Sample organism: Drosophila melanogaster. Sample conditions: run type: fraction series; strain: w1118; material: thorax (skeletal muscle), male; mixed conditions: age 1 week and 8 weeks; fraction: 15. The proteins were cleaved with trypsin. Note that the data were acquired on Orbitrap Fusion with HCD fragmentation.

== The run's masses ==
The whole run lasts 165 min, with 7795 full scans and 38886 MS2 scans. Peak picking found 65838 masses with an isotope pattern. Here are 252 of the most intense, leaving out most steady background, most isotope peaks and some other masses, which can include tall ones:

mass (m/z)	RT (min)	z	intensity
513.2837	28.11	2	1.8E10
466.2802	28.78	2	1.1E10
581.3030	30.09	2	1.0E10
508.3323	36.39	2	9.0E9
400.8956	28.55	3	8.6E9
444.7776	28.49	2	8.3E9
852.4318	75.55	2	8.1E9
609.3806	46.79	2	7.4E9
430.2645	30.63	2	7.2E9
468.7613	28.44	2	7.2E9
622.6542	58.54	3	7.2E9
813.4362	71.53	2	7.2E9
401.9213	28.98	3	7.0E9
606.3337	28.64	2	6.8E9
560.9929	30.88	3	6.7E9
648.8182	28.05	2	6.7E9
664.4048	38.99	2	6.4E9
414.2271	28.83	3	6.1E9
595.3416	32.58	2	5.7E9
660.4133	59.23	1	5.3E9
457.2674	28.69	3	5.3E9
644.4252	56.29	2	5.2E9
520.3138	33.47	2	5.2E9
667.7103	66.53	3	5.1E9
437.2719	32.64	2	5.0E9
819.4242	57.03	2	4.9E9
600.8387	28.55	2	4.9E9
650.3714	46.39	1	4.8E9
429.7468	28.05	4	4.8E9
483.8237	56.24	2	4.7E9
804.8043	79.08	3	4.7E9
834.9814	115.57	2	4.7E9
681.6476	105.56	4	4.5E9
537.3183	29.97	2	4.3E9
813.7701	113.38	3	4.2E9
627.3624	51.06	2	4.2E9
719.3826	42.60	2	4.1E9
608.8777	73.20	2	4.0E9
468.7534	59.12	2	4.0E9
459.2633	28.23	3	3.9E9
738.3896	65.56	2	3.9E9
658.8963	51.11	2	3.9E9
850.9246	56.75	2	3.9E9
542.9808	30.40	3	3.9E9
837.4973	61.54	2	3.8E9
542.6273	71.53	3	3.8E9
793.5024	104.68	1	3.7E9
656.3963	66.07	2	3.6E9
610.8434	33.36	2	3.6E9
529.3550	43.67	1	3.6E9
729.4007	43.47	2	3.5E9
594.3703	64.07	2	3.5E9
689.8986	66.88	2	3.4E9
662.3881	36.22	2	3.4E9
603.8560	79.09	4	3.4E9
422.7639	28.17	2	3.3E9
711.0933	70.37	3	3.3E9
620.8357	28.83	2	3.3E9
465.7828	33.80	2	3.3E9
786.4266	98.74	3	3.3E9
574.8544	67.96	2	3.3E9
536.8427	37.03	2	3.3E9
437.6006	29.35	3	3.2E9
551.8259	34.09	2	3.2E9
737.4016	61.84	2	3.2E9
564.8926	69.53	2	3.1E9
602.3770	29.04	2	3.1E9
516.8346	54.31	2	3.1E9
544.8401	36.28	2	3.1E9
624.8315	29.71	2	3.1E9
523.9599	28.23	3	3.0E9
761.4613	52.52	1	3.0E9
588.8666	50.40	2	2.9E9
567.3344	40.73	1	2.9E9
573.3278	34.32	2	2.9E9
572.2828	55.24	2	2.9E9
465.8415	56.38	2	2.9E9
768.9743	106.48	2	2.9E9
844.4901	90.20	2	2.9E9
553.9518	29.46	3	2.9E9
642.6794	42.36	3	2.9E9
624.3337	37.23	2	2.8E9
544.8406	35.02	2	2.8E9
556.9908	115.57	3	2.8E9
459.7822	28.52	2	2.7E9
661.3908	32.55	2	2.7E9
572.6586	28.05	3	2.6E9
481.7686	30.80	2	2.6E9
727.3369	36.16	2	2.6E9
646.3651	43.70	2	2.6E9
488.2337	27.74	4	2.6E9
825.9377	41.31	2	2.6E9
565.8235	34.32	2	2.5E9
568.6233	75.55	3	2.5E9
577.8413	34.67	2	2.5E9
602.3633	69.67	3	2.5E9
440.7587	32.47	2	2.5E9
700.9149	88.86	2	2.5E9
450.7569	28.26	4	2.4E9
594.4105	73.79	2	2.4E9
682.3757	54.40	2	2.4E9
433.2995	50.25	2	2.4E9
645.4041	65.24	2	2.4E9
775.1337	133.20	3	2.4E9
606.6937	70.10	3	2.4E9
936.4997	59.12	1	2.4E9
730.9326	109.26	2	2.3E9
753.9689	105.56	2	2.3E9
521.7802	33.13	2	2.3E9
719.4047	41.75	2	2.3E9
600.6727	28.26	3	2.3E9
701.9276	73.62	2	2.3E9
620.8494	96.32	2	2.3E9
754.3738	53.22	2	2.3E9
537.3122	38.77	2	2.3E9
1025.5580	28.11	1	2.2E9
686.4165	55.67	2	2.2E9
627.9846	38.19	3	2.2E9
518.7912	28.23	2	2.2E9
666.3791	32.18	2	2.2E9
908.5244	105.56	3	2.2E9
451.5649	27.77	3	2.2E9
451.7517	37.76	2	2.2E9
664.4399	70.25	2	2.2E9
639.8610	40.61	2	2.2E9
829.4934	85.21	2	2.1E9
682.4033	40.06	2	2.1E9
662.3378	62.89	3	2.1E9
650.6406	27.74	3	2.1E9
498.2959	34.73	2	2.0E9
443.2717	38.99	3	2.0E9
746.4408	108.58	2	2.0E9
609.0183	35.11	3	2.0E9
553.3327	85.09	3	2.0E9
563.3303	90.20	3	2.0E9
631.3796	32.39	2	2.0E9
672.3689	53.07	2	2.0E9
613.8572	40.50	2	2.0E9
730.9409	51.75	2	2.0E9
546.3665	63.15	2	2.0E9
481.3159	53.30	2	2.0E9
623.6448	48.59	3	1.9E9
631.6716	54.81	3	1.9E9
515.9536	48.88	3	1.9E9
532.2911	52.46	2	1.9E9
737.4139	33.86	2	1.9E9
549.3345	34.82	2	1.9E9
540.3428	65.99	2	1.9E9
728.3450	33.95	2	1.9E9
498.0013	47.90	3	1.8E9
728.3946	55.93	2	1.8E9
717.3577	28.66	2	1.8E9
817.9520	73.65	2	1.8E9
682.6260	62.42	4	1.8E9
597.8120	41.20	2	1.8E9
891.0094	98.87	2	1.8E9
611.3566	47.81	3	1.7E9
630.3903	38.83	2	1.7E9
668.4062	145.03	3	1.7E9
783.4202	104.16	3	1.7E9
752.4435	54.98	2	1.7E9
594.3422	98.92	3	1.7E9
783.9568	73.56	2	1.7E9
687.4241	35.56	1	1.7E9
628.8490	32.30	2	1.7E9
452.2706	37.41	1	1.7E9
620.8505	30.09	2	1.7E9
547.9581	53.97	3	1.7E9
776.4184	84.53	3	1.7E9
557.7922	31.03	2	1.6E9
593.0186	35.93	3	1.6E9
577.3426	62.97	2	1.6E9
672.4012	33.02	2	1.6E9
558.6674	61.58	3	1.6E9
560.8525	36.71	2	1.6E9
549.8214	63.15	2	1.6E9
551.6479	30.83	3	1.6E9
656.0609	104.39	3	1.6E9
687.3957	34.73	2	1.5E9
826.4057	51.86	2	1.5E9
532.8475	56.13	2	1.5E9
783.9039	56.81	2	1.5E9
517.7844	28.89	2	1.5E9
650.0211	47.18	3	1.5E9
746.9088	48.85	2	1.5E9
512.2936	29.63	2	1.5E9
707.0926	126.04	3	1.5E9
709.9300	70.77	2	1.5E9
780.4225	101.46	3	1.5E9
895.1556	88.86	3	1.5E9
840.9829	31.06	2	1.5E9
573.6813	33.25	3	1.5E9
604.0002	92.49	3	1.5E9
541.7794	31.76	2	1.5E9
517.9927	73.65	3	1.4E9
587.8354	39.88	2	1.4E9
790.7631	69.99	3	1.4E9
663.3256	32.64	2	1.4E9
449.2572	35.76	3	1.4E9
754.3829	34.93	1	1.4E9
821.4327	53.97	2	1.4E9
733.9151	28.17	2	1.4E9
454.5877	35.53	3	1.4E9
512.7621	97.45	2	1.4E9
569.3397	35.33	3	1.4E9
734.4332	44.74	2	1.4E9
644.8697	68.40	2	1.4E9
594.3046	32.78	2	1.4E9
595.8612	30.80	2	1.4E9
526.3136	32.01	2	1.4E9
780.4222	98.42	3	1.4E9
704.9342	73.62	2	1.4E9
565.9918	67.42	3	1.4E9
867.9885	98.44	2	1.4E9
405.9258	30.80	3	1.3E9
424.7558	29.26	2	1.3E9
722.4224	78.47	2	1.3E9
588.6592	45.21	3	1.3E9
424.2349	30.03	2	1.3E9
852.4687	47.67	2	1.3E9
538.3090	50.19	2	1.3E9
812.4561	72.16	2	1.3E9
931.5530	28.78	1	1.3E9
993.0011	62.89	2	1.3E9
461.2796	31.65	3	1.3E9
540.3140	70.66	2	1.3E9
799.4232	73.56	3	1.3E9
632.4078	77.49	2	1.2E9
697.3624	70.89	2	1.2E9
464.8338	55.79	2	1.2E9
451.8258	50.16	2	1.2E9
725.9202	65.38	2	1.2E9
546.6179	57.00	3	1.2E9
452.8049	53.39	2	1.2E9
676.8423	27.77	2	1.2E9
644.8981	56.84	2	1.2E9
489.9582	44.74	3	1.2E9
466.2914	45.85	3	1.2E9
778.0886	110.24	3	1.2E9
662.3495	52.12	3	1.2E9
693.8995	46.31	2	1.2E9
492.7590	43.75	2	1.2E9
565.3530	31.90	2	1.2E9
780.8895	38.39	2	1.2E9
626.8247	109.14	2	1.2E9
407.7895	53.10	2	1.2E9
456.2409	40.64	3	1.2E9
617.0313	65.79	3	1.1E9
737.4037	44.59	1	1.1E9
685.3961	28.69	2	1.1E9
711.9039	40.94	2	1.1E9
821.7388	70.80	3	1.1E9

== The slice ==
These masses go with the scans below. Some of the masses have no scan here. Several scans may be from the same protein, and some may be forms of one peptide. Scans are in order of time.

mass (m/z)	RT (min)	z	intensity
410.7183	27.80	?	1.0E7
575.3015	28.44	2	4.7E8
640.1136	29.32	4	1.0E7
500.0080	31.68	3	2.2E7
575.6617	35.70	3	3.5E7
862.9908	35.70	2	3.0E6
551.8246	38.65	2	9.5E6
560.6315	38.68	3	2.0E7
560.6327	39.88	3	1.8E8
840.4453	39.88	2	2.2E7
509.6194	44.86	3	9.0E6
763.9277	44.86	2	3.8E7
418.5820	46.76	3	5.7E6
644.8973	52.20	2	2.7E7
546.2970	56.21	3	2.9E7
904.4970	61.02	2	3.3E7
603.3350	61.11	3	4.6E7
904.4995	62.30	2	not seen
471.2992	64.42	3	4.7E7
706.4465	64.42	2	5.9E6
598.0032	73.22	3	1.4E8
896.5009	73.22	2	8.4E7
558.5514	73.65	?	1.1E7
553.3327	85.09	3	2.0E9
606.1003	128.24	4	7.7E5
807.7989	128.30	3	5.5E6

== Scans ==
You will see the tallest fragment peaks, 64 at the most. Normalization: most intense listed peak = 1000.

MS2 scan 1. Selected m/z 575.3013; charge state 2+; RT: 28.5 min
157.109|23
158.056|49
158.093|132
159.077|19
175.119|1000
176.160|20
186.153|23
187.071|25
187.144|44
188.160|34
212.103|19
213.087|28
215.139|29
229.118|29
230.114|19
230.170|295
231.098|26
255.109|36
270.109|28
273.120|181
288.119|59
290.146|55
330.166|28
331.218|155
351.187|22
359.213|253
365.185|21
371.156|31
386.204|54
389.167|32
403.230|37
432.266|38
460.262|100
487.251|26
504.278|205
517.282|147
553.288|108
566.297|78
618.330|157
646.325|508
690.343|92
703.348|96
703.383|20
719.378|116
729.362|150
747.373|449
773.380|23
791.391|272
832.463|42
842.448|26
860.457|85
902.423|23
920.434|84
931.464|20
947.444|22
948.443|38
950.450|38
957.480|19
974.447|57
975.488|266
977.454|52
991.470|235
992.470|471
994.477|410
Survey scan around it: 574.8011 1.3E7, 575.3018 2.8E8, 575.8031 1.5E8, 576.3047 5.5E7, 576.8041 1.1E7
Fragment matches: 175.119 y1 +R, 290.146 y2 +D, 403.230 y3 +L, 504.278 y4 +T, 690.343 y6 +GE, 791.391 y7 +T, 359.213 b1 +(+229.16)-E, 460.262 b2 +T, 517.282 b3 +G, 646.325 b4 +E, 747.373 b5 +T, 860.457 b6 +L, 975.488 b7 +D, 157.109 y1-H2O, 158.093 y1-NH3, 273.120 y2-NH3, 386.204 y3-NH3, 487.251 y4-NH3, 773.380 y7-H2O, 729.362 b5-H2O, 842.448 b6-H2O, 957.480 b7-H2O, 331.218 a1, 432.266 a2, 618.330 a4, 719.378 a5, 832.463 a6, 566.297 prec-H2O++, 159.077 int(TG), 187.071 int(GE), 187.144 int(TL-CO), 213.087 int(ET-H2O), 215.139 int(TL), 229.118 int(LD), 231.098 int(ET), 270.109 int(TGE-H2O), 288.119 int(TGE), 330.166 int(TLD), 389.167 int(TGET), 230.170 cleaved tag
Proposed peptides:
* (+229.16)-ETGETLDR	confident
Protein: mannose-6-phosphate isomerase (Mpi, Q9VH77)

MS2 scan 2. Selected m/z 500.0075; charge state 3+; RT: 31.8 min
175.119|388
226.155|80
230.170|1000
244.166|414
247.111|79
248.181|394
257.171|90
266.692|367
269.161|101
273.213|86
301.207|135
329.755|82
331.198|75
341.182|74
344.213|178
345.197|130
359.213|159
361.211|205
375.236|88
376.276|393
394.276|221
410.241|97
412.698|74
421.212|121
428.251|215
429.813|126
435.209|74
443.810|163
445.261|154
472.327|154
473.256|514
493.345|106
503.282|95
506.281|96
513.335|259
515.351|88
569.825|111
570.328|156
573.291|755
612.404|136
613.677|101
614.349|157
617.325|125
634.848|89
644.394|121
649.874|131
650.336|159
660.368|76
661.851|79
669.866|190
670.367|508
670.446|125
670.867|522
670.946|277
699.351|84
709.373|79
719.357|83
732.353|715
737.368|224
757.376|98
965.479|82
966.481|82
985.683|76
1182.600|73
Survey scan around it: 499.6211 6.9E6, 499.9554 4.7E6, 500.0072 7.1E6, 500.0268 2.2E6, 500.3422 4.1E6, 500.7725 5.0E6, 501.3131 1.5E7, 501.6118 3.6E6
Fragment matches: 376.276 y1 +K(+229.16), 513.335 y2 +H, 257.171 y2++, 612.404 y3 +V, 394.276 b3++ +(+229.16)-K(+229.16)VT, 443.810 b4++ +V, 985.683 b5 +V, 493.345 b5++, 230.170 cleaved tag
Proposed peptides:
* (+229.16)-K(+229.16)VTVVHK(+229.16)	probable
Protein: Probable isocitrate dehydrogenase [NAD] subunit alpha, mitochondrial (Idh3a, Q9VWH4)

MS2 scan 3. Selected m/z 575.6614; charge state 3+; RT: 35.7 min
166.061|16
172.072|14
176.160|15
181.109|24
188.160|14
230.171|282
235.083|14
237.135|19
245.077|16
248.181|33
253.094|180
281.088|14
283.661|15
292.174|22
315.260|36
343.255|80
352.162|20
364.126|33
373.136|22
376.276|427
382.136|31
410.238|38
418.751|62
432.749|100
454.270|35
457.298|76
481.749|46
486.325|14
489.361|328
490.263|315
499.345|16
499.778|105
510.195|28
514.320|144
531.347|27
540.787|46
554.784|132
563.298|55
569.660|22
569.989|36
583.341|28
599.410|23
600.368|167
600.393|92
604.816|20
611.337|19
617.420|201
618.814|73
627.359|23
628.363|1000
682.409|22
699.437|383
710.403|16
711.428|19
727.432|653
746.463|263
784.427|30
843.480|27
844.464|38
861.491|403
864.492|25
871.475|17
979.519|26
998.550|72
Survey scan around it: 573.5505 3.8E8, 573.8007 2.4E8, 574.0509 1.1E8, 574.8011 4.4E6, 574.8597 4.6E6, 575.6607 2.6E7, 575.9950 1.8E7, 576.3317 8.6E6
Fragment matches: 376.276 y1 +K(+229.16), 489.361 y2 +L, 617.420 y3 +Q, 746.463 y4 +E, 861.491 y5 +D, 998.550 y6 +H, 499.778 y6++, 343.255 b1 +(+229.16)-L, 457.298 b2 +N, 514.320 b3 +G, 628.363 b4 +N, 727.432 b5 +V, 864.492 b6 +H, 432.749 b6++, 979.519 b7 +D, 490.263 b7++, 554.784 b8++ +E, 618.814 b9++ +Q, 599.410 y3-H2O, 600.393 y3-NH3, 843.480 y5-H2O, 844.464 y5-NH3, 611.337 b4-NH3, 710.403 b5-NH3, 481.749 b7-NH3++, 315.260 a1, 486.325 a3, 600.368 a4, 699.437 a5, 569.660 prec-H2O+++, 569.989 prec-NH3+++, 172.072 int(NG), 237.135 int(VH), 245.077 int(DE), 253.094 int(HD), 352.162 int(VHD), 364.126 int(HDE-H2O), 373.136 int(DEQ), 382.136 int(HDE), 510.195 int(HDEQ), 230.171 cleaved tag
Proposed peptides:
* (+229.16)-LNGNVHDEQLK(+229.16)	confident
Protein: E3 ubiquitin-protein ligase CHIP (STUB1, Q9XYW6)

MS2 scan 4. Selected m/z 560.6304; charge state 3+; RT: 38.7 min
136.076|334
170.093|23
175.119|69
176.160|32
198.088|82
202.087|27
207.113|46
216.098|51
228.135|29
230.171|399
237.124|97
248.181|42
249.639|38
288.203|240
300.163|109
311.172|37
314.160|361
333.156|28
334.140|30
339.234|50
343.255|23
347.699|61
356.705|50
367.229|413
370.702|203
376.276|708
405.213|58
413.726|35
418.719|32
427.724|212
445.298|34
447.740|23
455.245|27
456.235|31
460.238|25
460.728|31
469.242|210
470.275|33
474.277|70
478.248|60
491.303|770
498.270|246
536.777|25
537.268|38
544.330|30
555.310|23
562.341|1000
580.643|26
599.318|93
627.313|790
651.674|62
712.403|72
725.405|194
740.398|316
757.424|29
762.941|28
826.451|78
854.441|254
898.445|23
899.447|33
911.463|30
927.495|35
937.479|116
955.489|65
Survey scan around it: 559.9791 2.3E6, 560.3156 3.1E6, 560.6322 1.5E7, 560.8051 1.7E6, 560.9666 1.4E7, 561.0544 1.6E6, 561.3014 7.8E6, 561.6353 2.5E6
Fragment matches: 376.276 y1 +K(+229.16), 491.303 y2 +D, 562.341 y3 +A, 725.405 y4 +Y, 826.451 y5 +T, 413.726 y5++, 367.229 b1 +(+229.16)-H, 498.270 b2 +M, 249.639 b2++, 627.313 b3 +E, 314.160 b3++, 740.398 b4 +L, 370.702 b4++, 854.441 b5 +N, 427.724 b5++, 955.489 b6 +T, 478.248 b6++, 474.277 y2-NH3, 544.330 y3-H2O, 405.213 y5-NH3++, 418.719 b5-H2O++, 937.479 b6-H2O, 469.242 b6-H2O++, 339.234 a1, 470.275 a2, 599.318 a3, 712.403 a4, 927.495 a6, 198.088 int(NT-H2O), 216.098 int(NT), 228.135 int(LN), 136.076 imm. Y, 230.171 cleaved tag
Proposed peptides:
* (+229.16)-HMELNTYADK(+229.16)	confident
Protein: Probable isocitrate dehydrogenase [NAD] subunit alpha, mitochondrial (Idh3a, Q9VWH4)

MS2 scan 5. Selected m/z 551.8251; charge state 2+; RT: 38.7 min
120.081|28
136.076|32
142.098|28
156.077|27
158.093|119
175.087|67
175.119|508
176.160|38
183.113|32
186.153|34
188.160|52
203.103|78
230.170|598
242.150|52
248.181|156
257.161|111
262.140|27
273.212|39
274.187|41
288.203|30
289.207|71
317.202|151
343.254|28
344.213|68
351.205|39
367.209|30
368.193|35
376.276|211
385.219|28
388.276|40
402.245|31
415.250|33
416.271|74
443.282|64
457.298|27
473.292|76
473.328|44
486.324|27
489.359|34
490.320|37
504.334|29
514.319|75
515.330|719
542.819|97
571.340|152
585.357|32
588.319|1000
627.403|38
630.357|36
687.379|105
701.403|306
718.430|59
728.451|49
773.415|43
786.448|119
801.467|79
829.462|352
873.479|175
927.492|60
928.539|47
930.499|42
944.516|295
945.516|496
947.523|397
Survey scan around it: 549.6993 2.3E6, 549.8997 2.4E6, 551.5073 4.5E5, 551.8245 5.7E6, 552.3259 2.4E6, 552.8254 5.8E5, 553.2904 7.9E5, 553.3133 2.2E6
Fragment matches: 175.119 y1 +R, 274.187 y2 +V, 402.245 y3 +Q, 515.330 y4 +L, 630.357 y5 +D, 687.379 y6 +G, 786.448 y7 +V, 317.202 b1 +(+229.16)-S, 416.271 b2 +V, 473.292 b3 +G, 588.319 b4 +D, 701.403 b5 +L, 829.462 b6 +Q, 928.539 b7 +V, 158.093 y1-NH3, 257.161 y2-NH3, 385.219 y3-NH3, 289.207 a1, 388.276 a2, 801.467 a6, 542.819 prec-H2O++, 242.150 int(LQ), 230.170 cleaved tag
Proposed peptides:
* (+229.16)-SVGDLQVR	confident
Protein: GM15303p (Polr1G, Q9V493)

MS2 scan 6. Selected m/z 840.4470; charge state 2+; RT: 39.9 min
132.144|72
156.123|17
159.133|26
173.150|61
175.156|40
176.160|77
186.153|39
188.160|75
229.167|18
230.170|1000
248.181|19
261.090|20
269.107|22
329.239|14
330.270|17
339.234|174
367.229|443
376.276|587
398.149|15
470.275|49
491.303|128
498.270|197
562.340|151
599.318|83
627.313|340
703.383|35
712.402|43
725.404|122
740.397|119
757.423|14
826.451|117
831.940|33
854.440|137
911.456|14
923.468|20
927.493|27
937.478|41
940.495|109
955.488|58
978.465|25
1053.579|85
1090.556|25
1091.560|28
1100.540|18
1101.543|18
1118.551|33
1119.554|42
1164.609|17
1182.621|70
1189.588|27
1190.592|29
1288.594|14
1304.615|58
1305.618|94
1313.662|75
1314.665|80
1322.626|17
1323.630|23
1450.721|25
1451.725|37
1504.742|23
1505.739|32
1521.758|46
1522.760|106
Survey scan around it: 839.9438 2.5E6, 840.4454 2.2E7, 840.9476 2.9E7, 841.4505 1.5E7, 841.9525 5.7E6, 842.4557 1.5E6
Same neutral mass as scan 4, in a different charge state. Recurring here: scan 4's b4, b5, b6, y1, y2, y3, y4 and y5.
Fragment matches: 376.276 y1 +K(+229.16), 491.303 y2 +D, 562.340 y3 +A, 725.404 y4 +Y, 826.451 y5 +T, 940.495 y6 +N, 1053.579 y7 +L, 1182.621 y8 +E, 1313.662 y9 +M, 367.229 b1 +(+229.16)-H, 498.270 b2 +M, 627.313 b3 +E, 740.397 b4 +L, 854.440 b5 +N, 955.488 b6 +T, 1118.551 b7 +Y, 1189.588 b8 +A, 1304.615 b9 +D, 923.468 y6-NH3, 1164.609 y8-H2O, 937.478 b6-H2O, 1100.540 b7-H2O, 339.234 a1, 470.275 a2, 599.318 a3, 712.402 a4, 927.493 a6, 1090.556 a7, 831.940 prec-NH3++, 261.090 int(ME), 230.170 cleaved tag, 1091.560 a7 13C, 1101.543 b7-H2O 13C, 1119.554 b7 13C, 1190.592 b8 13C, 1314.665 y9 13C
Proposed peptides:
* (+229.16)-HMELNTYADK(+229.16)	confident
Protein: Probable isocitrate dehydrogenase [NAD] subunit alpha, mitochondrial (Idh3a, Q9VWH4)

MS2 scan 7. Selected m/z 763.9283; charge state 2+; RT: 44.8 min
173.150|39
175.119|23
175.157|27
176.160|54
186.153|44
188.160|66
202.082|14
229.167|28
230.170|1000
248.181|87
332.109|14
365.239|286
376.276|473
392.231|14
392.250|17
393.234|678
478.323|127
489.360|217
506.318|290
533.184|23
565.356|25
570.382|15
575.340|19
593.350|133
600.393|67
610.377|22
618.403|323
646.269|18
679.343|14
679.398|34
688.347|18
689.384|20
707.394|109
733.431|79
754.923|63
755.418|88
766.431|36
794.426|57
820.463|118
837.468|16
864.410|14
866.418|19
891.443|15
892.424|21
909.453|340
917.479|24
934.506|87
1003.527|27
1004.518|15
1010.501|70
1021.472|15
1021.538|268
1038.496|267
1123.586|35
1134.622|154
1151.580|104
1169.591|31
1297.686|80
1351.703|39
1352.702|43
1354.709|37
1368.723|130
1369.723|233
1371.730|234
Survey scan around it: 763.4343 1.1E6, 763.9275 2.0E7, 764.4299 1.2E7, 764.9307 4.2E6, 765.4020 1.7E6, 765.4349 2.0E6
Fragment matches: 376.276 y1 +K(+229.16), 489.360 y2 +I, 618.403 y3 +E, 733.431 y4 +D, 820.463 y5 +S, 934.506 y6 +N, 1021.538 y7 +S, 1134.622 y8 +I, 393.234 b1 +(+229.16)-Y, 506.318 b2 +I, 593.350 b3 +S, 707.394 b4 +N, 794.426 b5 +S, 909.453 b6 +D, 1038.496 b7 +E, 1151.580 b8 +I, 600.393 y3-H2O, 917.479 y6-NH3, 1003.527 y7-H2O, 1004.518 y7-NH3, 575.340 b3-H2O, 689.384 b4-H2O, 891.443 b6-H2O, 892.424 b6-NH3, 1021.472 b7-NH3, 365.239 a1, 478.323 a2, 565.356 a3, 679.398 a4, 766.431 a5, 1010.501 a7, 1123.586 a8, 754.923 prec-H2O++, 755.418 prec-NH3++, 202.082 int(SN), 332.109 int(SDE), 230.170 cleaved tag
Proposed peptides:
* (+229.16)-YISNSDEIK(+229.16)	confident
Protein: Putative pheromone response factor (CheB42a, Q8T0X9)

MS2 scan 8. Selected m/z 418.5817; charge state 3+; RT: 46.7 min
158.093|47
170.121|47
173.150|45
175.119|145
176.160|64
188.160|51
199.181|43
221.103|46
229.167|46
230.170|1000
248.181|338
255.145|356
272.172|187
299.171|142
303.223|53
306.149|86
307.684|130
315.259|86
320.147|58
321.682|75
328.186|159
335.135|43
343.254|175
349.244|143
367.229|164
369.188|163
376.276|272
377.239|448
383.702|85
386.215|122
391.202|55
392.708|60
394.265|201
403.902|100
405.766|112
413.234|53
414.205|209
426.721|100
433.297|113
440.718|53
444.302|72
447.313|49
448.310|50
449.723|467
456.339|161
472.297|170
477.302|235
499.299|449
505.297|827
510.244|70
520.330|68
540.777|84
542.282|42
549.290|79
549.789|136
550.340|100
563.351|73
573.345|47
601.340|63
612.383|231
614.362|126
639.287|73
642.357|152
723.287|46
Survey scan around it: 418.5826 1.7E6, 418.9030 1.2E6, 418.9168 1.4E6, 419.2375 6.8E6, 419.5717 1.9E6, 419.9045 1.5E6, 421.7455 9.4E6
Fragment matches: 175.119 y1 +R, 272.172 y2 +P, 386.215 y3 +N, 499.299 y4 +L, 612.383 y5 +L, 377.239 b1 +(+229.16)-F, 505.297 b2 +Q, 642.357 b3 +H, 321.682 b3++, 158.093 y1-NH3, 255.145 y2-NH3, 369.188 y3-NH3, 349.244 a1, 477.302 a2, 614.362 a3, 230.170 cleaved tag
Proposed peptides:
* (+229.16)-FQHLLNPR	confident
Protein: Eye-specific diacylglycerol kinase (rdgA, Q09103)

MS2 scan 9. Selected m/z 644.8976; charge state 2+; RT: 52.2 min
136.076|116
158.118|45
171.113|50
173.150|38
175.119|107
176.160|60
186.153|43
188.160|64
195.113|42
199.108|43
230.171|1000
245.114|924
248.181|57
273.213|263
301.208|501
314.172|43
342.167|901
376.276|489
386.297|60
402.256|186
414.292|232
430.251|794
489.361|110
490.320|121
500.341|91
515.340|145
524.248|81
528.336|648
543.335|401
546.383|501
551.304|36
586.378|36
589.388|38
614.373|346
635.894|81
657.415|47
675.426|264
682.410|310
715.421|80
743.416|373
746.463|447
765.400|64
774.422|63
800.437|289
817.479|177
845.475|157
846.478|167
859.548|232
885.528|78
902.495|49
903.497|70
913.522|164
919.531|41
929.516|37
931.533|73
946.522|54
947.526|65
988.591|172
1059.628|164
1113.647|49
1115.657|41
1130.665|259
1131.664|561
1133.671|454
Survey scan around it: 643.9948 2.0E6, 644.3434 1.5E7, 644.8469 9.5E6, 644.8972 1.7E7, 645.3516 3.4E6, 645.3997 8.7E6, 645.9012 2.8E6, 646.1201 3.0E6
Fragment matches: 376.276 y1 +K(+229.16), 489.361 y2 +L, 546.383 y3 +G, 675.426 y4 +E, 746.463 y5 +A, 859.548 y6 +I, 988.591 y7 +E, 301.208 b1 +(+229.16)-A, 430.251 b2 +E, 543.335 b3 +I, 614.373 b4 +A, 743.416 b5 +E, 800.437 b6 +G, 913.522 b7 +L, 657.415 y4-H2O, 273.213 a1, 402.256 a2, 515.340 a3, 586.378 a4, 715.421 a5, 885.528 a7, 635.894 prec-H2O++, 171.113 int(GL), 314.172 int(EIA), 230.171 cleaved tag
Proposed peptides:
* (+229.16)-AEIAEGLK(+229.16)	confident
Protein: Adenosine deaminase (Adgf-D, Q9VFS1)

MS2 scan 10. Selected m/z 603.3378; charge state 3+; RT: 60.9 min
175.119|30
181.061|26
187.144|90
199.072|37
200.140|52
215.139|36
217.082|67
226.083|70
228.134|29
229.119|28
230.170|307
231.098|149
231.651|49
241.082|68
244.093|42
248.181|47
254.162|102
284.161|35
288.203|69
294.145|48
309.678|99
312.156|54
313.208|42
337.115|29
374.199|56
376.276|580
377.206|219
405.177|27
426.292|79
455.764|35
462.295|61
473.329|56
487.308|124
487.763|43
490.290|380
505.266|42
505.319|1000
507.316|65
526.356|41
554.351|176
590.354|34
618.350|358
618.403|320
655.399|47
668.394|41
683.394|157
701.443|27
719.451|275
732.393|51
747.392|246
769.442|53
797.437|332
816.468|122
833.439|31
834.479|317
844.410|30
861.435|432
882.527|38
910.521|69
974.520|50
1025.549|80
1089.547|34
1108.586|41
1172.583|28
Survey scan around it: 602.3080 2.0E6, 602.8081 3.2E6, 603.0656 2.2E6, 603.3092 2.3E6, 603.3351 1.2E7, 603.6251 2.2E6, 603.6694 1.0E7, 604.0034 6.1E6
Fragment matches: 376.276 y1 +K(+229.16), 505.319 y2 +E, 618.403 y3 +L, 719.451 y4 +T, 834.479 y5 +D, 377.206 b1 +(+229.16)-M(+15.99), 490.290 b2 +L, 618.350 b3 +Q, 747.392 b4 +E, 861.435 b5 +N, 974.520 b6 +I, 1089.547 b7 +D, 487.308 y2-H2O, 701.443 y4-H2O, 816.468 y5-H2O, 426.292 b2-CH4SO, 554.351 b3-CH4SO, 683.394 b4-CH4SO, 797.437 b5-CH4SO, 844.410 b5-NH3, 910.521 b6-CH4SO, 1025.549 b7-CH4SO, 1172.583 b8-H2O, 462.295 a2, 590.354 a3, 833.439 a5, 187.144 int(TL-CO), 199.072 int(DT-H2O), 200.140 int(NI-CO), 215.139 int(TL), 217.082 int(DT), 226.083 int(EN-H2O), 228.134 int(NI), 229.119 int(ID), 244.093 int(EN), 230.170 cleaved tag
Proposed peptides:
* (+229.16)-M(+15.99)LQENIDTLEK(+229.16)	probable
Protein: long-chain-fatty-acid--CoA ligase (Acsl, A0A0B4KFE4)

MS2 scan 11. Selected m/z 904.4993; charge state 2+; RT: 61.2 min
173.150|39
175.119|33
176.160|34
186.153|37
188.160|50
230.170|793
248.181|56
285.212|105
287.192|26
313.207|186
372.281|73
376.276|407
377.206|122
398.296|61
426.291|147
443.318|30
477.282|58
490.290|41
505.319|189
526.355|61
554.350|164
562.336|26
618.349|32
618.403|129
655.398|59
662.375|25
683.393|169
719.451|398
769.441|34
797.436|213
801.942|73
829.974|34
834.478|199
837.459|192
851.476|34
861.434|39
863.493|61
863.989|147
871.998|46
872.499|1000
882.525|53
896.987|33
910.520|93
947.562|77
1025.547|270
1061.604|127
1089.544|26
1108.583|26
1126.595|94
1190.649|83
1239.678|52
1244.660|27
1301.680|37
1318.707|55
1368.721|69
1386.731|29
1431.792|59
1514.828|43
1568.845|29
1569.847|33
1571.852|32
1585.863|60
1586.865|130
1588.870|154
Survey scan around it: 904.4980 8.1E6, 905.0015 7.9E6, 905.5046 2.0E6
Same neutral mass as scan 10, at another charge and at about the same time. The peaks in common include scan 10's b3, b5, b7, y1, y2, y3, y4 and y5.
Fragment matches: 376.276 y1 +K(+229.16), 505.319 y2 +E, 618.403 y3 +L, 719.451 y4 +T, 834.478 y5 +D, 947.562 y6 +I, 1061.604 y7 +N, 1190.649 y8 +E, 1318.707 y9 +Q, 1431.792 y10 +L, 377.206 b1 +(+229.16)-M(+15.99), 490.290 b2 +L, 618.349 b3 +Q, 861.434 b5 +EN, 1089.544 b7 +ID, 1301.680 y9-NH3, 426.291 b2-CH4SO, 554.350 b3-CH4SO, 683.393 b4-CH4SO, 797.436 b5-CH4SO, 910.520 b6-CH4SO, 1025.547 b7-CH4SO, 1126.595 b8-CH4SO, 1239.678 b9-CH4SO, 1368.721 b10-CH4SO, 872.499 prec-CH4SO++, 230.170 cleaved tag
Proposed peptides:
* (+229.16)-M(+15.99)LQENIDTLEK(+229.16)	confident
Protein: long-chain-fatty-acid--CoA ligase (Acsl, A0A0B4KFE4)

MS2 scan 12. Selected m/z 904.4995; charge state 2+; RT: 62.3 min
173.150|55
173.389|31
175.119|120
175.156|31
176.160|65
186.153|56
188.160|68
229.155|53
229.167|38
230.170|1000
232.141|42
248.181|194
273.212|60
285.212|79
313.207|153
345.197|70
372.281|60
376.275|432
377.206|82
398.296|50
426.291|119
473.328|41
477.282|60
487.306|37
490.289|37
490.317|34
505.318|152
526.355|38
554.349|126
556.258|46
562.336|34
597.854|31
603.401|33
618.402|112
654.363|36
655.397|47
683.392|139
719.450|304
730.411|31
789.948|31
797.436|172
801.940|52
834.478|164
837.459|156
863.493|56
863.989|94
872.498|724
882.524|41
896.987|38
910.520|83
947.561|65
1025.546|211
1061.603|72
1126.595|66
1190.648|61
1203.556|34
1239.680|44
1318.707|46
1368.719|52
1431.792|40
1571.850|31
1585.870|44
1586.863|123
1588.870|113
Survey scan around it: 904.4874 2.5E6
Same precursor as scan 11. The peaks in common include that scan's y3, y4, y5, y6, y7, y8, y9 and y10.
Fragment matches: 376.275 y1 +K(+229.16), 505.318 y2 +E, 618.402 y3 +L, 719.450 y4 +T, 834.478 y5 +D, 947.561 y6 +I, 1061.603 y7 +N, 1190.648 y8 +E, 1318.707 y9 +Q, 1431.792 y10 +L, 377.206 b1 +(+229.16)-M(+15.99), 490.289 b2 +L, 487.306 y2-H2O, 426.291 b2-CH4SO, 554.349 b3-CH4SO, 683.392 b4-CH4SO, 797.436 b5-CH4SO, 910.520 b6-CH4SO, 1025.546 b7-CH4SO, 1126.595 b8-CH4SO, 1239.680 b9-CH4SO, 1368.719 b10-CH4SO, 872.498 prec-CH4SO++, 230.170 cleaved tag
Proposed peptides:
* (+229.16)-M(+15.99)LQENIDTLEK(+229.16)	confident
Protein: long-chain-fatty-acid--CoA ligase (Acsl, A0A0B4KFE4)

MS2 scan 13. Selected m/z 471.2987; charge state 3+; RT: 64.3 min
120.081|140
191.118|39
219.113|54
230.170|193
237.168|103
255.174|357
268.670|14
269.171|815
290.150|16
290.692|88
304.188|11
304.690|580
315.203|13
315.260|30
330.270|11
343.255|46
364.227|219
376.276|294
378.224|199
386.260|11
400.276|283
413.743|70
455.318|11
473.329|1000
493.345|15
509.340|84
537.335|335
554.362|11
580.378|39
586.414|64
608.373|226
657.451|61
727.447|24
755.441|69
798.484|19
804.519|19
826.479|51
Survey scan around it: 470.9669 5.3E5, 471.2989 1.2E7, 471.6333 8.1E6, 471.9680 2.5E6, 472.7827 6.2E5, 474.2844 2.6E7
Fragment matches: 376.276 y1 +K(+229.16), 473.329 y2 +P, 237.168 y2++, 586.414 y3 +L, 657.451 y4 +A, 804.519 y5 +F, 343.255 b1 +(+229.16)-I, 400.276 b2 +G, 537.335 b3 +H, 269.171 b3++, 608.373 b4 +A, 304.690 b4++, 755.441 b5 +F, 378.224 b5++, 826.479 b6 +A, 413.743 b6++, 455.318 y2-H2O, 315.260 a1, 509.340 a3, 580.378 a4, 727.447 a5, 798.484 a6, 191.118 int(AF-CO), 219.113 int(AF), 290.150 int(AFA), 120.081 imm. F, 230.170 cleaved tag
Proposed peptides:
* (+229.16)-IGHAFALPK(+229.16)	confident
Protein: Adenosine deaminase (Adgf-D, Q9VFS1)

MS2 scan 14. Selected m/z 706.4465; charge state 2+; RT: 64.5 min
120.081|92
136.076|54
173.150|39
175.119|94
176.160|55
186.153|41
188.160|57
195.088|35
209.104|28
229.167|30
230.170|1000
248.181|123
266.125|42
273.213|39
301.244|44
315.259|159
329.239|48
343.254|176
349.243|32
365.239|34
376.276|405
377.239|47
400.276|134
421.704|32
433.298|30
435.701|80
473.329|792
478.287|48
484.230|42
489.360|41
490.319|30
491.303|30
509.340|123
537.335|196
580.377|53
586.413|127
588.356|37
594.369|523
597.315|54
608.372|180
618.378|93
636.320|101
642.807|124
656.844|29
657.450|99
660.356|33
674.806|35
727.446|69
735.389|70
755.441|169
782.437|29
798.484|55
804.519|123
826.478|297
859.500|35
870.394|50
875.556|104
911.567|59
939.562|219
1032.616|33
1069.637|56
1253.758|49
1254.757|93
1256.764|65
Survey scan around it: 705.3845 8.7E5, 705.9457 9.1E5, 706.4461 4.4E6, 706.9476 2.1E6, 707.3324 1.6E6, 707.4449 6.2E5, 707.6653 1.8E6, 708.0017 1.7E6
Same neutral mass as scan 13, in a different charge state and at about the same time. The peaks in common include that scan's b4, b5, b6, y1, y2, y3, y4 and y5.
Fragment matches: 376.276 y1 +K(+229.16), 473.329 y2 +P, 586.413 y3 +L, 657.450 y4 +A, 804.519 y5 +F, 875.556 y6 +A, 1069.637 y8 +GH, 343.254 b1 +(+229.16)-I, 400.276 b2 +G, 537.335 b3 +H, 608.372 b4 +A, 755.441 b5 +F, 826.478 b6 +A, 939.562 b7 +L, 315.259 a1, 509.340 a3, 580.377 a4, 727.446 a5, 798.484 a6, 911.567 a7, 195.088 int(GH), 209.104 int(HA), 266.125 int(GHA), 120.081 imm. F, 230.170 cleaved tag
Proposed peptides:
* (+229.16)-IGHAFALPK(+229.16)	confident
Protein: Adenosine deaminase (Adgf-D, Q9VFS1)

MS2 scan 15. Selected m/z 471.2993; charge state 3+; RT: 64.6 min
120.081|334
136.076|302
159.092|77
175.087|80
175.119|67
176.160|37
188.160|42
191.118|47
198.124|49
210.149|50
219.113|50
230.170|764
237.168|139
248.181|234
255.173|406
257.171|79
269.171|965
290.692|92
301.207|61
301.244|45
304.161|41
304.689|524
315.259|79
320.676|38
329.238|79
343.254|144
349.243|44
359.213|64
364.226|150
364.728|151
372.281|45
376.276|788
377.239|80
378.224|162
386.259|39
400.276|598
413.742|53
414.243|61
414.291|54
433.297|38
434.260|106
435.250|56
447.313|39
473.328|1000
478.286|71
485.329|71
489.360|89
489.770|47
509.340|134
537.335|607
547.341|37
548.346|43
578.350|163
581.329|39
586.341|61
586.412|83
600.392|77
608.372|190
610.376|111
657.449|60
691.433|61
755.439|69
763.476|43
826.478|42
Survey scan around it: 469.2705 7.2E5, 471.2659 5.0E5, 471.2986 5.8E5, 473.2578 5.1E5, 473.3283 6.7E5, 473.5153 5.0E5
The same precursor as scan 13 and at about the same time. The peaks in common include scan 13's b5++, b6, b6++, y1, y2, y2++, y3 and y4.
Fragment matches: 376.276 y1 +K(+229.16), 473.328 y2 +P, 237.168 y2++, 586.412 y3 +L, 657.449 y4 +A, 343.254 b1 +(+229.16)-I, 400.276 b2 +G, 537.335 b3 +H, 269.171 b3++, 608.372 b4 +A, 304.689 b4++, 755.439 b5 +F, 378.224 b5++, 826.478 b6 +A, 413.742 b6++, 315.259 a1, 372.281 a2, 509.340 a3, 191.118 int(AF-CO), 219.113 int(AF), 120.081 imm. F, 230.170 cleaved tag
Proposed peptides:
* (+229.16)-IGHAFALPK(+229.16)	confident
Protein: Adenosine deaminase (Adgf-D, Q9VFS1)

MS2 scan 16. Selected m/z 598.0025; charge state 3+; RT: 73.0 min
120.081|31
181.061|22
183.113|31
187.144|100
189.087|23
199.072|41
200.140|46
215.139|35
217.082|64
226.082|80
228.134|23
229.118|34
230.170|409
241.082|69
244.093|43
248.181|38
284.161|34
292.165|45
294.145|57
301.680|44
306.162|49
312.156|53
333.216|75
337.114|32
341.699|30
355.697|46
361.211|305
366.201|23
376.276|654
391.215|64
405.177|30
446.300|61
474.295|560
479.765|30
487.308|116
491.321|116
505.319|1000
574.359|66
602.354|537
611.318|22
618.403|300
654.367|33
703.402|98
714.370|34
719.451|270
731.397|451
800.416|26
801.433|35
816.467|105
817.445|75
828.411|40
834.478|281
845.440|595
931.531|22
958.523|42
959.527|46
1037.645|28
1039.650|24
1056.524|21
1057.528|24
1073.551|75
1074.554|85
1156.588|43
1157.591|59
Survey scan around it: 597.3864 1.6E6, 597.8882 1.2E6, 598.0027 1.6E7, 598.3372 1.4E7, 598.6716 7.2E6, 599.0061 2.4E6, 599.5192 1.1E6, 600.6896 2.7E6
Relative to scan 11, this peptide measures about 16.00 Da lighter. Recurring here: scan 11's y1, y2, y3, y4 and y5. Shifted by that mass: scan 11's b1 to 361.211, b2 to 474.295, b3 to 602.354, b5 to 845.440, b7 to 1073.551.
Fragment matches: 376.276 y1 +K(+229.16), 505.319 y2 +E, 618.403 y3 +L, 719.451 y4 +T, 834.478 y5 +D, 361.211 b1 +(+229.16)-M, 474.295 b2 +L, 602.354 b3 +Q, 731.397 b4 +E, 845.440 b5 +N, 958.523 b6 +I, 1073.551 b7 +D, 487.308 y2-H2O, 816.467 y5-H2O, 817.445 y5-NH3, 714.370 b4-NH3, 828.411 b5-NH3, 1056.524 b7-NH3, 1156.588 b8-H2O, 333.216 a1, 446.300 a2, 574.359 a3, 703.402 a4, 187.144 int(TL-CO), 189.087 int(DT-CO), 199.072 int(DT-H2O), 200.140 int(NI-CO), 215.139 int(TL), 217.082 int(DT), 226.082 int(EN-H2O), 228.134 int(NI), 229.118 int(ID), 244.093 int(EN), 230.170 cleaved tag, 959.527 b6 13C, 1057.528 b7-NH3 13C, 1074.554 b7 13C, 1157.591 b8-H2O 13C
Proposed peptides:
* (+229.16)-MLQENIDTLEK(+229.16)	confident
Protein: long-chain-fatty-acid--CoA ligase (Acsl, A0A0B4KFE4)

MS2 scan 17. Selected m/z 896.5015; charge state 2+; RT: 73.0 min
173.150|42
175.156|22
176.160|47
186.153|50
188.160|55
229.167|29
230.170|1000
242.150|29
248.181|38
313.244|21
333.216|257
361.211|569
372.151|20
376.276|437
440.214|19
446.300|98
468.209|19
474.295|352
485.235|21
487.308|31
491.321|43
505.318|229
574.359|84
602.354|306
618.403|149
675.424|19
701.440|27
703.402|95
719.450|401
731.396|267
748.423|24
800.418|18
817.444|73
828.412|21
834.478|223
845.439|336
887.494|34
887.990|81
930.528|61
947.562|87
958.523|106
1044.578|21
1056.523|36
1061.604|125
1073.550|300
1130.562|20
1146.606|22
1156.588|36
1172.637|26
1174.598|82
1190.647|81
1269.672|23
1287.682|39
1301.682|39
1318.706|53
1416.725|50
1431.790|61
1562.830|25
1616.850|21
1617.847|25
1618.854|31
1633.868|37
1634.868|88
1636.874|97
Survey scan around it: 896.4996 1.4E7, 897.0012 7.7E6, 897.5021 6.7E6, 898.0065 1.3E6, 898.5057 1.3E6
The same neutral mass as scan 16, in a different charge state and at about the same time. The peaks in common include scan 16's b5, b6, b7, y1, y2, y3, y4 and y5.
Fragment matches: 376.276 y1 +K(+229.16), 505.318 y2 +E, 618.403 y3 +L, 719.450 y4 +T, 834.478 y5 +D, 947.562 y6 +I, 1061.604 y7 +N, 1190.647 y8 +E, 1318.706 y9 +Q, 1431.790 y10 +L, 361.211 b1 +(+229.16)-M, 474.295 b2 +L, 602.354 b3 +Q, 731.396 b4 +E, 845.439 b5 +N, 958.523 b6 +I, 1073.550 b7 +D, 1174.598 b8 +T, 1287.682 b9 +L, 1416.725 b10 +E, 487.308 y2-H2O, 701.440 y4-H2O, 817.444 y5-NH3, 930.528 y6-NH3, 1044.578 y7-NH3, 1172.637 y8-H2O, 1301.682 y9-NH3, 828.412 b5-NH3, 1056.523 b7-NH3, 1156.588 b8-H2O, 1269.672 b9-H2O, 333.216 a1, 446.300 a2, 574.359 a3, 703.402 a4, 1146.606 a8, 887.494 prec-H2O++, 887.990 prec-NH3++, 242.150 int(LQ), 372.151 int(QEN), 485.235 int(LQEN), 230.170 cleaved tag
Proposed peptides:
* (+229.16)-MLQENIDTLEK(+229.16)	confident
Protein: long-chain-fatty-acid--CoA ligase (Acsl, A0A0B4KFE4)

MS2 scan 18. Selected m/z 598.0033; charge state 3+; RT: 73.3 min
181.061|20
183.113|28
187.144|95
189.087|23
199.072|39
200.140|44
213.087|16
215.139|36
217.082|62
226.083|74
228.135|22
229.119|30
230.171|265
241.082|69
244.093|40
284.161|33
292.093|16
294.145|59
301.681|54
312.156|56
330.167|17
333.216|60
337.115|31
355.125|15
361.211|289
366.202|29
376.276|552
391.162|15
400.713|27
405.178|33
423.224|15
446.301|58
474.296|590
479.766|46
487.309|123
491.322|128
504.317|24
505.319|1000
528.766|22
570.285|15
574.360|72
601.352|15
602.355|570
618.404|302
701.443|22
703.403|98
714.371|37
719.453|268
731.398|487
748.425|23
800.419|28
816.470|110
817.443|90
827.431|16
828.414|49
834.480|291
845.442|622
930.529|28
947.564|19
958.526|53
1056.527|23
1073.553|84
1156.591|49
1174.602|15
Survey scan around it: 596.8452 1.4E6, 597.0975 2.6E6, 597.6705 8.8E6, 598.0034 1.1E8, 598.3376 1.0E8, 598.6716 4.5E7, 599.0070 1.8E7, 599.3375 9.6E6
Same neutral mass as scan 17, in a different charge state and at about the same time. Recurring here: scan 17's b7, b8, y1, y2, y3, y4, y5 and y6.
Fragment matches: 376.276 y1 +K(+229.16), 505.319 y2 +E, 618.404 y3 +L, 719.453 y4 +T, 834.480 y5 +D, 947.564 y6 +I, 361.211 b1 +(+229.16)-M, 474.296 b2 +L, 602.355 b3 +Q, 731.398 b4 +E, 845.442 b5 +N, 958.526 b6 +I, 1073.553 b7 +D, 1174.602 b8 +T, 487.309 y2-H2O, 701.443 y4-H2O, 816.470 y5-H2O, 930.529 y6-NH3, 714.371 b4-NH3, 827.431 b5-H2O, 828.414 b5-NH3, 1056.527 b7-NH3, 1156.591 b8-H2O, 333.216 a1, 446.301 a2, 574.360 a3, 703.403 a4, 817.443 a5, 187.144 int(TL-CO), 189.087 int(DT-CO), 199.072 int(DT-H2O), 200.140 int(NI-CO), 215.139 int(TL), 217.082 int(DT), 226.083 int(EN-H2O), 228.135 int(NI), 229.119 int(ID), 244.093 int(EN), 312.156 int(IDT-H2O), 330.167 int(IDT), 230.171 cleaved tag
Proposed peptides:
* (+229.16)-MLQENIDTLEK(+229.16)	confident
Protein: long-chain-fatty-acid--CoA ligase (Acsl, A0A0B4KFE4)

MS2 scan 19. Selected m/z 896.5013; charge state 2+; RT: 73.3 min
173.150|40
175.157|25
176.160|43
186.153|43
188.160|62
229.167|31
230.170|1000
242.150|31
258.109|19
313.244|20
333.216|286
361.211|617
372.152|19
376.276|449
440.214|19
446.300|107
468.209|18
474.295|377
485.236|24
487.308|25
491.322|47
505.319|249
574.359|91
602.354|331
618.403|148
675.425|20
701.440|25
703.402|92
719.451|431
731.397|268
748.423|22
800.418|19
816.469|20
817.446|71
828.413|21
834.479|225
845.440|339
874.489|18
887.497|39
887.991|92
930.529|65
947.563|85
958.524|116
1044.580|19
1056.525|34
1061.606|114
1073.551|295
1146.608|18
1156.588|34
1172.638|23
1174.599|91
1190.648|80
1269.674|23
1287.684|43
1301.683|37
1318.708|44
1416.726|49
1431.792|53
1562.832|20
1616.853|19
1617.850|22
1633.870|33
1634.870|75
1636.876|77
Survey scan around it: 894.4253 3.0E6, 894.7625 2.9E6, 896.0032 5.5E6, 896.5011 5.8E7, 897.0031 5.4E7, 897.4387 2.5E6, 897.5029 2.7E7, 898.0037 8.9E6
Same neutral mass as scan 18, at another charge and at about the same time. Shared peaks include scan 18's b7, b8, y1, y2, y3, y4, y5 and y6.
Fragment matches: 376.276 y1 +K(+229.16), 505.319 y2 +E, 618.403 y3 +L, 719.451 y4 +T, 834.479 y5 +D, 947.563 y6 +I, 1061.606 y7 +N, 1190.648 y8 +E, 1318.708 y9 +Q, 1431.792 y10 +L, 361.211 b1 +(+229.16)-M, 474.295 b2 +L, 602.354 b3 +Q, 731.397 b4 +E, 845.440 b5 +N, 958.524 b6 +I, 1073.551 b7 +D, 1174.599 b8 +T, 1287.684 b9 +L, 1416.726 b10 +E, 487.308 y2-H2O, 701.440 y4-H2O, 816.469 y5-H2O, 817.446 y5-NH3, 930.529 y6-NH3, 1044.580 y7-NH3, 1172.638 y8-H2O, 1301.683 y9-NH3, 828.413 b5-NH3, 1056.525 b7-NH3, 1156.588 b8-H2O, 1269.674 b9-H2O, 333.216 a1, 446.300 a2, 574.359 a3, 703.402 a4, 1146.608 a8, 887.497 prec-H2O++, 887.991 prec-NH3++, 242.150 int(LQ), 258.109 int(QE), 372.152 int(QEN), 485.236 int(LQEN), 230.170 cleaved tag
Proposed peptides:
* (+229.16)-MLQENIDTLEK(+229.16)	confident
Protein: long-chain-fatty-acid--CoA ligase (Acsl, A0A0B4KFE4)

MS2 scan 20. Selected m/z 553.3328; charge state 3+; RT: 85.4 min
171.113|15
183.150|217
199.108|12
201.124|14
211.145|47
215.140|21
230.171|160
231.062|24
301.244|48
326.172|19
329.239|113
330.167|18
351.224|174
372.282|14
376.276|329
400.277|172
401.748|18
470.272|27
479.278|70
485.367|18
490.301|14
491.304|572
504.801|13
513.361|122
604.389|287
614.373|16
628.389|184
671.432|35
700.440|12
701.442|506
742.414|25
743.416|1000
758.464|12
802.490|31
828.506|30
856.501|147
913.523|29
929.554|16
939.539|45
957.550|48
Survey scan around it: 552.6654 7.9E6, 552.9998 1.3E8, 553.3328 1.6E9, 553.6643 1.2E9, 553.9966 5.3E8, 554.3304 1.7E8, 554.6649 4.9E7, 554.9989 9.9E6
Fragment matches: 376.276 y1 +K(+229.16), 491.304 y2 +D, 604.389 y3 +I, 701.442 y4 +P, 351.224 y4++, 802.490 y5 +T, 401.748 y5++, 329.239 b1 +(+229.16)-V, 400.277 b2 +A, 513.361 b3 +I, 628.389 b4 +D, 743.416 b5 +D, 856.501 b6 +I, 957.550 b7 +T, 939.539 b7-H2O, 301.244 a1, 372.282 a2, 485.367 a3, 828.506 a6, 929.554 a7, 171.113 int(TP-CO), 183.150 int(PI-CO), 199.108 int(TP), 211.145 int(PI), 215.140 int(IT), 231.062 int(DD), 326.172 int(PID), 330.167 int(DIT), 230.171 cleaved tag
Proposed peptides:
* (+229.16)-VAIDDITPIDK(+229.16)	confident
Protein: GH15296p (Scp1, Q8MSI2)

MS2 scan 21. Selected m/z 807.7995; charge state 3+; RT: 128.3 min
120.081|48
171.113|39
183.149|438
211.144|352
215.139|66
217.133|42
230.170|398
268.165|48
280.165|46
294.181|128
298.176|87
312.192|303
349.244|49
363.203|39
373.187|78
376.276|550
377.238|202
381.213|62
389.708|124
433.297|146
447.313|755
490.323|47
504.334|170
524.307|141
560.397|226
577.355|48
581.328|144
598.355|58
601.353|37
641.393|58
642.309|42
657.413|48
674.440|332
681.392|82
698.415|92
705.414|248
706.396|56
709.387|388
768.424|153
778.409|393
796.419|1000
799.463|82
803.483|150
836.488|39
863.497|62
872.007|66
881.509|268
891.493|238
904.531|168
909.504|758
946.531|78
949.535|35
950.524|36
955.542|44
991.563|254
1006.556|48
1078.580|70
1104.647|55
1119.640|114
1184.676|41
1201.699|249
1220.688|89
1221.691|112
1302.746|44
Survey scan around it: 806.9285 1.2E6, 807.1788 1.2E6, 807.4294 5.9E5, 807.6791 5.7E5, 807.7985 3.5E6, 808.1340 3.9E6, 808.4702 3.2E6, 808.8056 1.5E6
Fragment matches: 376.276 y1 +K(+229.16), 447.313 y2 +A, 560.397 y3 +L, 674.440 y4 +N, 803.483 y5 +E, 904.531 y6 +T, 991.563 y7 +S, 1104.647 y8 +L, 1201.699 y9 +P, 601.353 y9++, 1302.746 y10 +T, 949.535 y16++, 377.238 b1 +(+229.16)-F, 524.307 b2 +F, 581.328 b3 +G, 709.387 b4 +Q, 796.419 b5 +S, 909.504 b6 +I, 1006.556 b7 +P, 1119.640 b8 +I, 1220.688 b9 +T, 657.413 y4-NH3, 1184.676 y9-NH3, 778.409 b5-H2O, 891.493 b6-H2O, 349.244 a1, 681.392 a4, 768.424 a5, 881.509 a6, 183.149 int(IP-CO), 211.144 int(IP), 215.139 int(IT), 280.165 int(SIP-H2O), 294.181 int(PIT-H2O), 298.176 int(SIP), 312.192 int(PIT), 642.309 int(PLSTEN), 120.081 imm. F, 230.170 cleaved tag, 1221.691 b9 13C
Proposed peptides:
* (+229.16)-FFGQSIPITPLSTENLAK(+229.16)	confident
Protein: IP12634p (CG3739, Q4V4V1)

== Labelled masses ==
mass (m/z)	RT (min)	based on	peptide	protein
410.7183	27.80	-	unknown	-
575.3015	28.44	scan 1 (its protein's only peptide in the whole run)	(+229.16)-ETGETLDR	Mpi (rests on one peptide)
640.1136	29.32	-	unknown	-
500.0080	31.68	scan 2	(+229.16)-K(+229.16)VTVVHK(+229.16)	Idh3a
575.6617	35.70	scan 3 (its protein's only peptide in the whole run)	(+229.16)-LNGNVHDEQLK(+229.16)	STUB1 (rests on one peptide)
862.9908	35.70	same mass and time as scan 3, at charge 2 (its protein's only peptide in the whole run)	(+229.16)-LNGNVHDEQLK(+229.16)	STUB1 (rests on one peptide)
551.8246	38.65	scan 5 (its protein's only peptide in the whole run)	(+229.16)-SVGDLQVR	Polr1G (rests on one peptide)
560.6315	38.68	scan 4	(+229.16)-HMELNTYADK(+229.16)	Idh3a
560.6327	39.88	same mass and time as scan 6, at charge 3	(+229.16)-HMELNTYADK(+229.16)	Idh3a
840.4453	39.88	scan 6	(+229.16)-HMELNTYADK(+229.16)	Idh3a
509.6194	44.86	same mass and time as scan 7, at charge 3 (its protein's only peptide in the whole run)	(+229.16)-YISNSDEIK(+229.16)	CheB42a (rests on one peptide)
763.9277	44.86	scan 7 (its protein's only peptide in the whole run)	(+229.16)-YISNSDEIK(+229.16)	CheB42a (rests on one peptide)
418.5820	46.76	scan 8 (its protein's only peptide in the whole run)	(+229.16)-FQHLLNPR	rdgA (rests on one peptide)
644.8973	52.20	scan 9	(+229.16)-AEIAEGLK(+229.16)	Adgf-D
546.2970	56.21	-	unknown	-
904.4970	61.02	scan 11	(+229.16)-M(+15.99)LQENIDTLEK(+229.16)	Acsl
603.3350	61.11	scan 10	(+229.16)-M(+15.99)LQENIDTLEK(+229.16)	Acsl
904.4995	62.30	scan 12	(+229.16)-M(+15.99)LQENIDTLEK(+229.16)	Acsl
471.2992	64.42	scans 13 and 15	(+229.16)-IGHAFALPK(+229.16)	Adgf-D
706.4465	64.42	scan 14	(+229.16)-IGHAFALPK(+229.16)	Adgf-D
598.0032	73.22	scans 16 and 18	(+229.16)-MLQENIDTLEK(+229.16)	Acsl
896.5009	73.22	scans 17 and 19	(+229.16)-MLQENIDTLEK(+229.16)	Acsl
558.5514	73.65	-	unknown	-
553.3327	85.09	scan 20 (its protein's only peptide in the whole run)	(+229.16)-VAIDDITPIDK(+229.16)	Scp1 (rests on one peptide)
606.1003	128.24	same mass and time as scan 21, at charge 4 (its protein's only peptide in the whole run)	(+229.16)-FFGQSIPITPLSTENLAK(+229.16)	IP12634p (Q4V4V1) (rests on one peptide)
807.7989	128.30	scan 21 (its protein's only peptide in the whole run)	(+229.16)-FFGQSIPITPLSTENLAK(+229.16)	IP12634p (Q4V4V1) (rests on one peptide)

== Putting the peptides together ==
- Scans 2, 4 and 6: 2 peptides of Probable isocitrate dehydrogenase [NAD] subunit alpha, mitochondrial (Idh3a, Q9VWH4). These scans cover residues 210-216 and 332-341 of its 377 residues.
- Scans 9, 13, 14 and 15: 2 peptides of Adenosine deaminase (Adgf-D, Q9VFS1). These scans cover residues 66-73 and 371-379 of its 502 residues.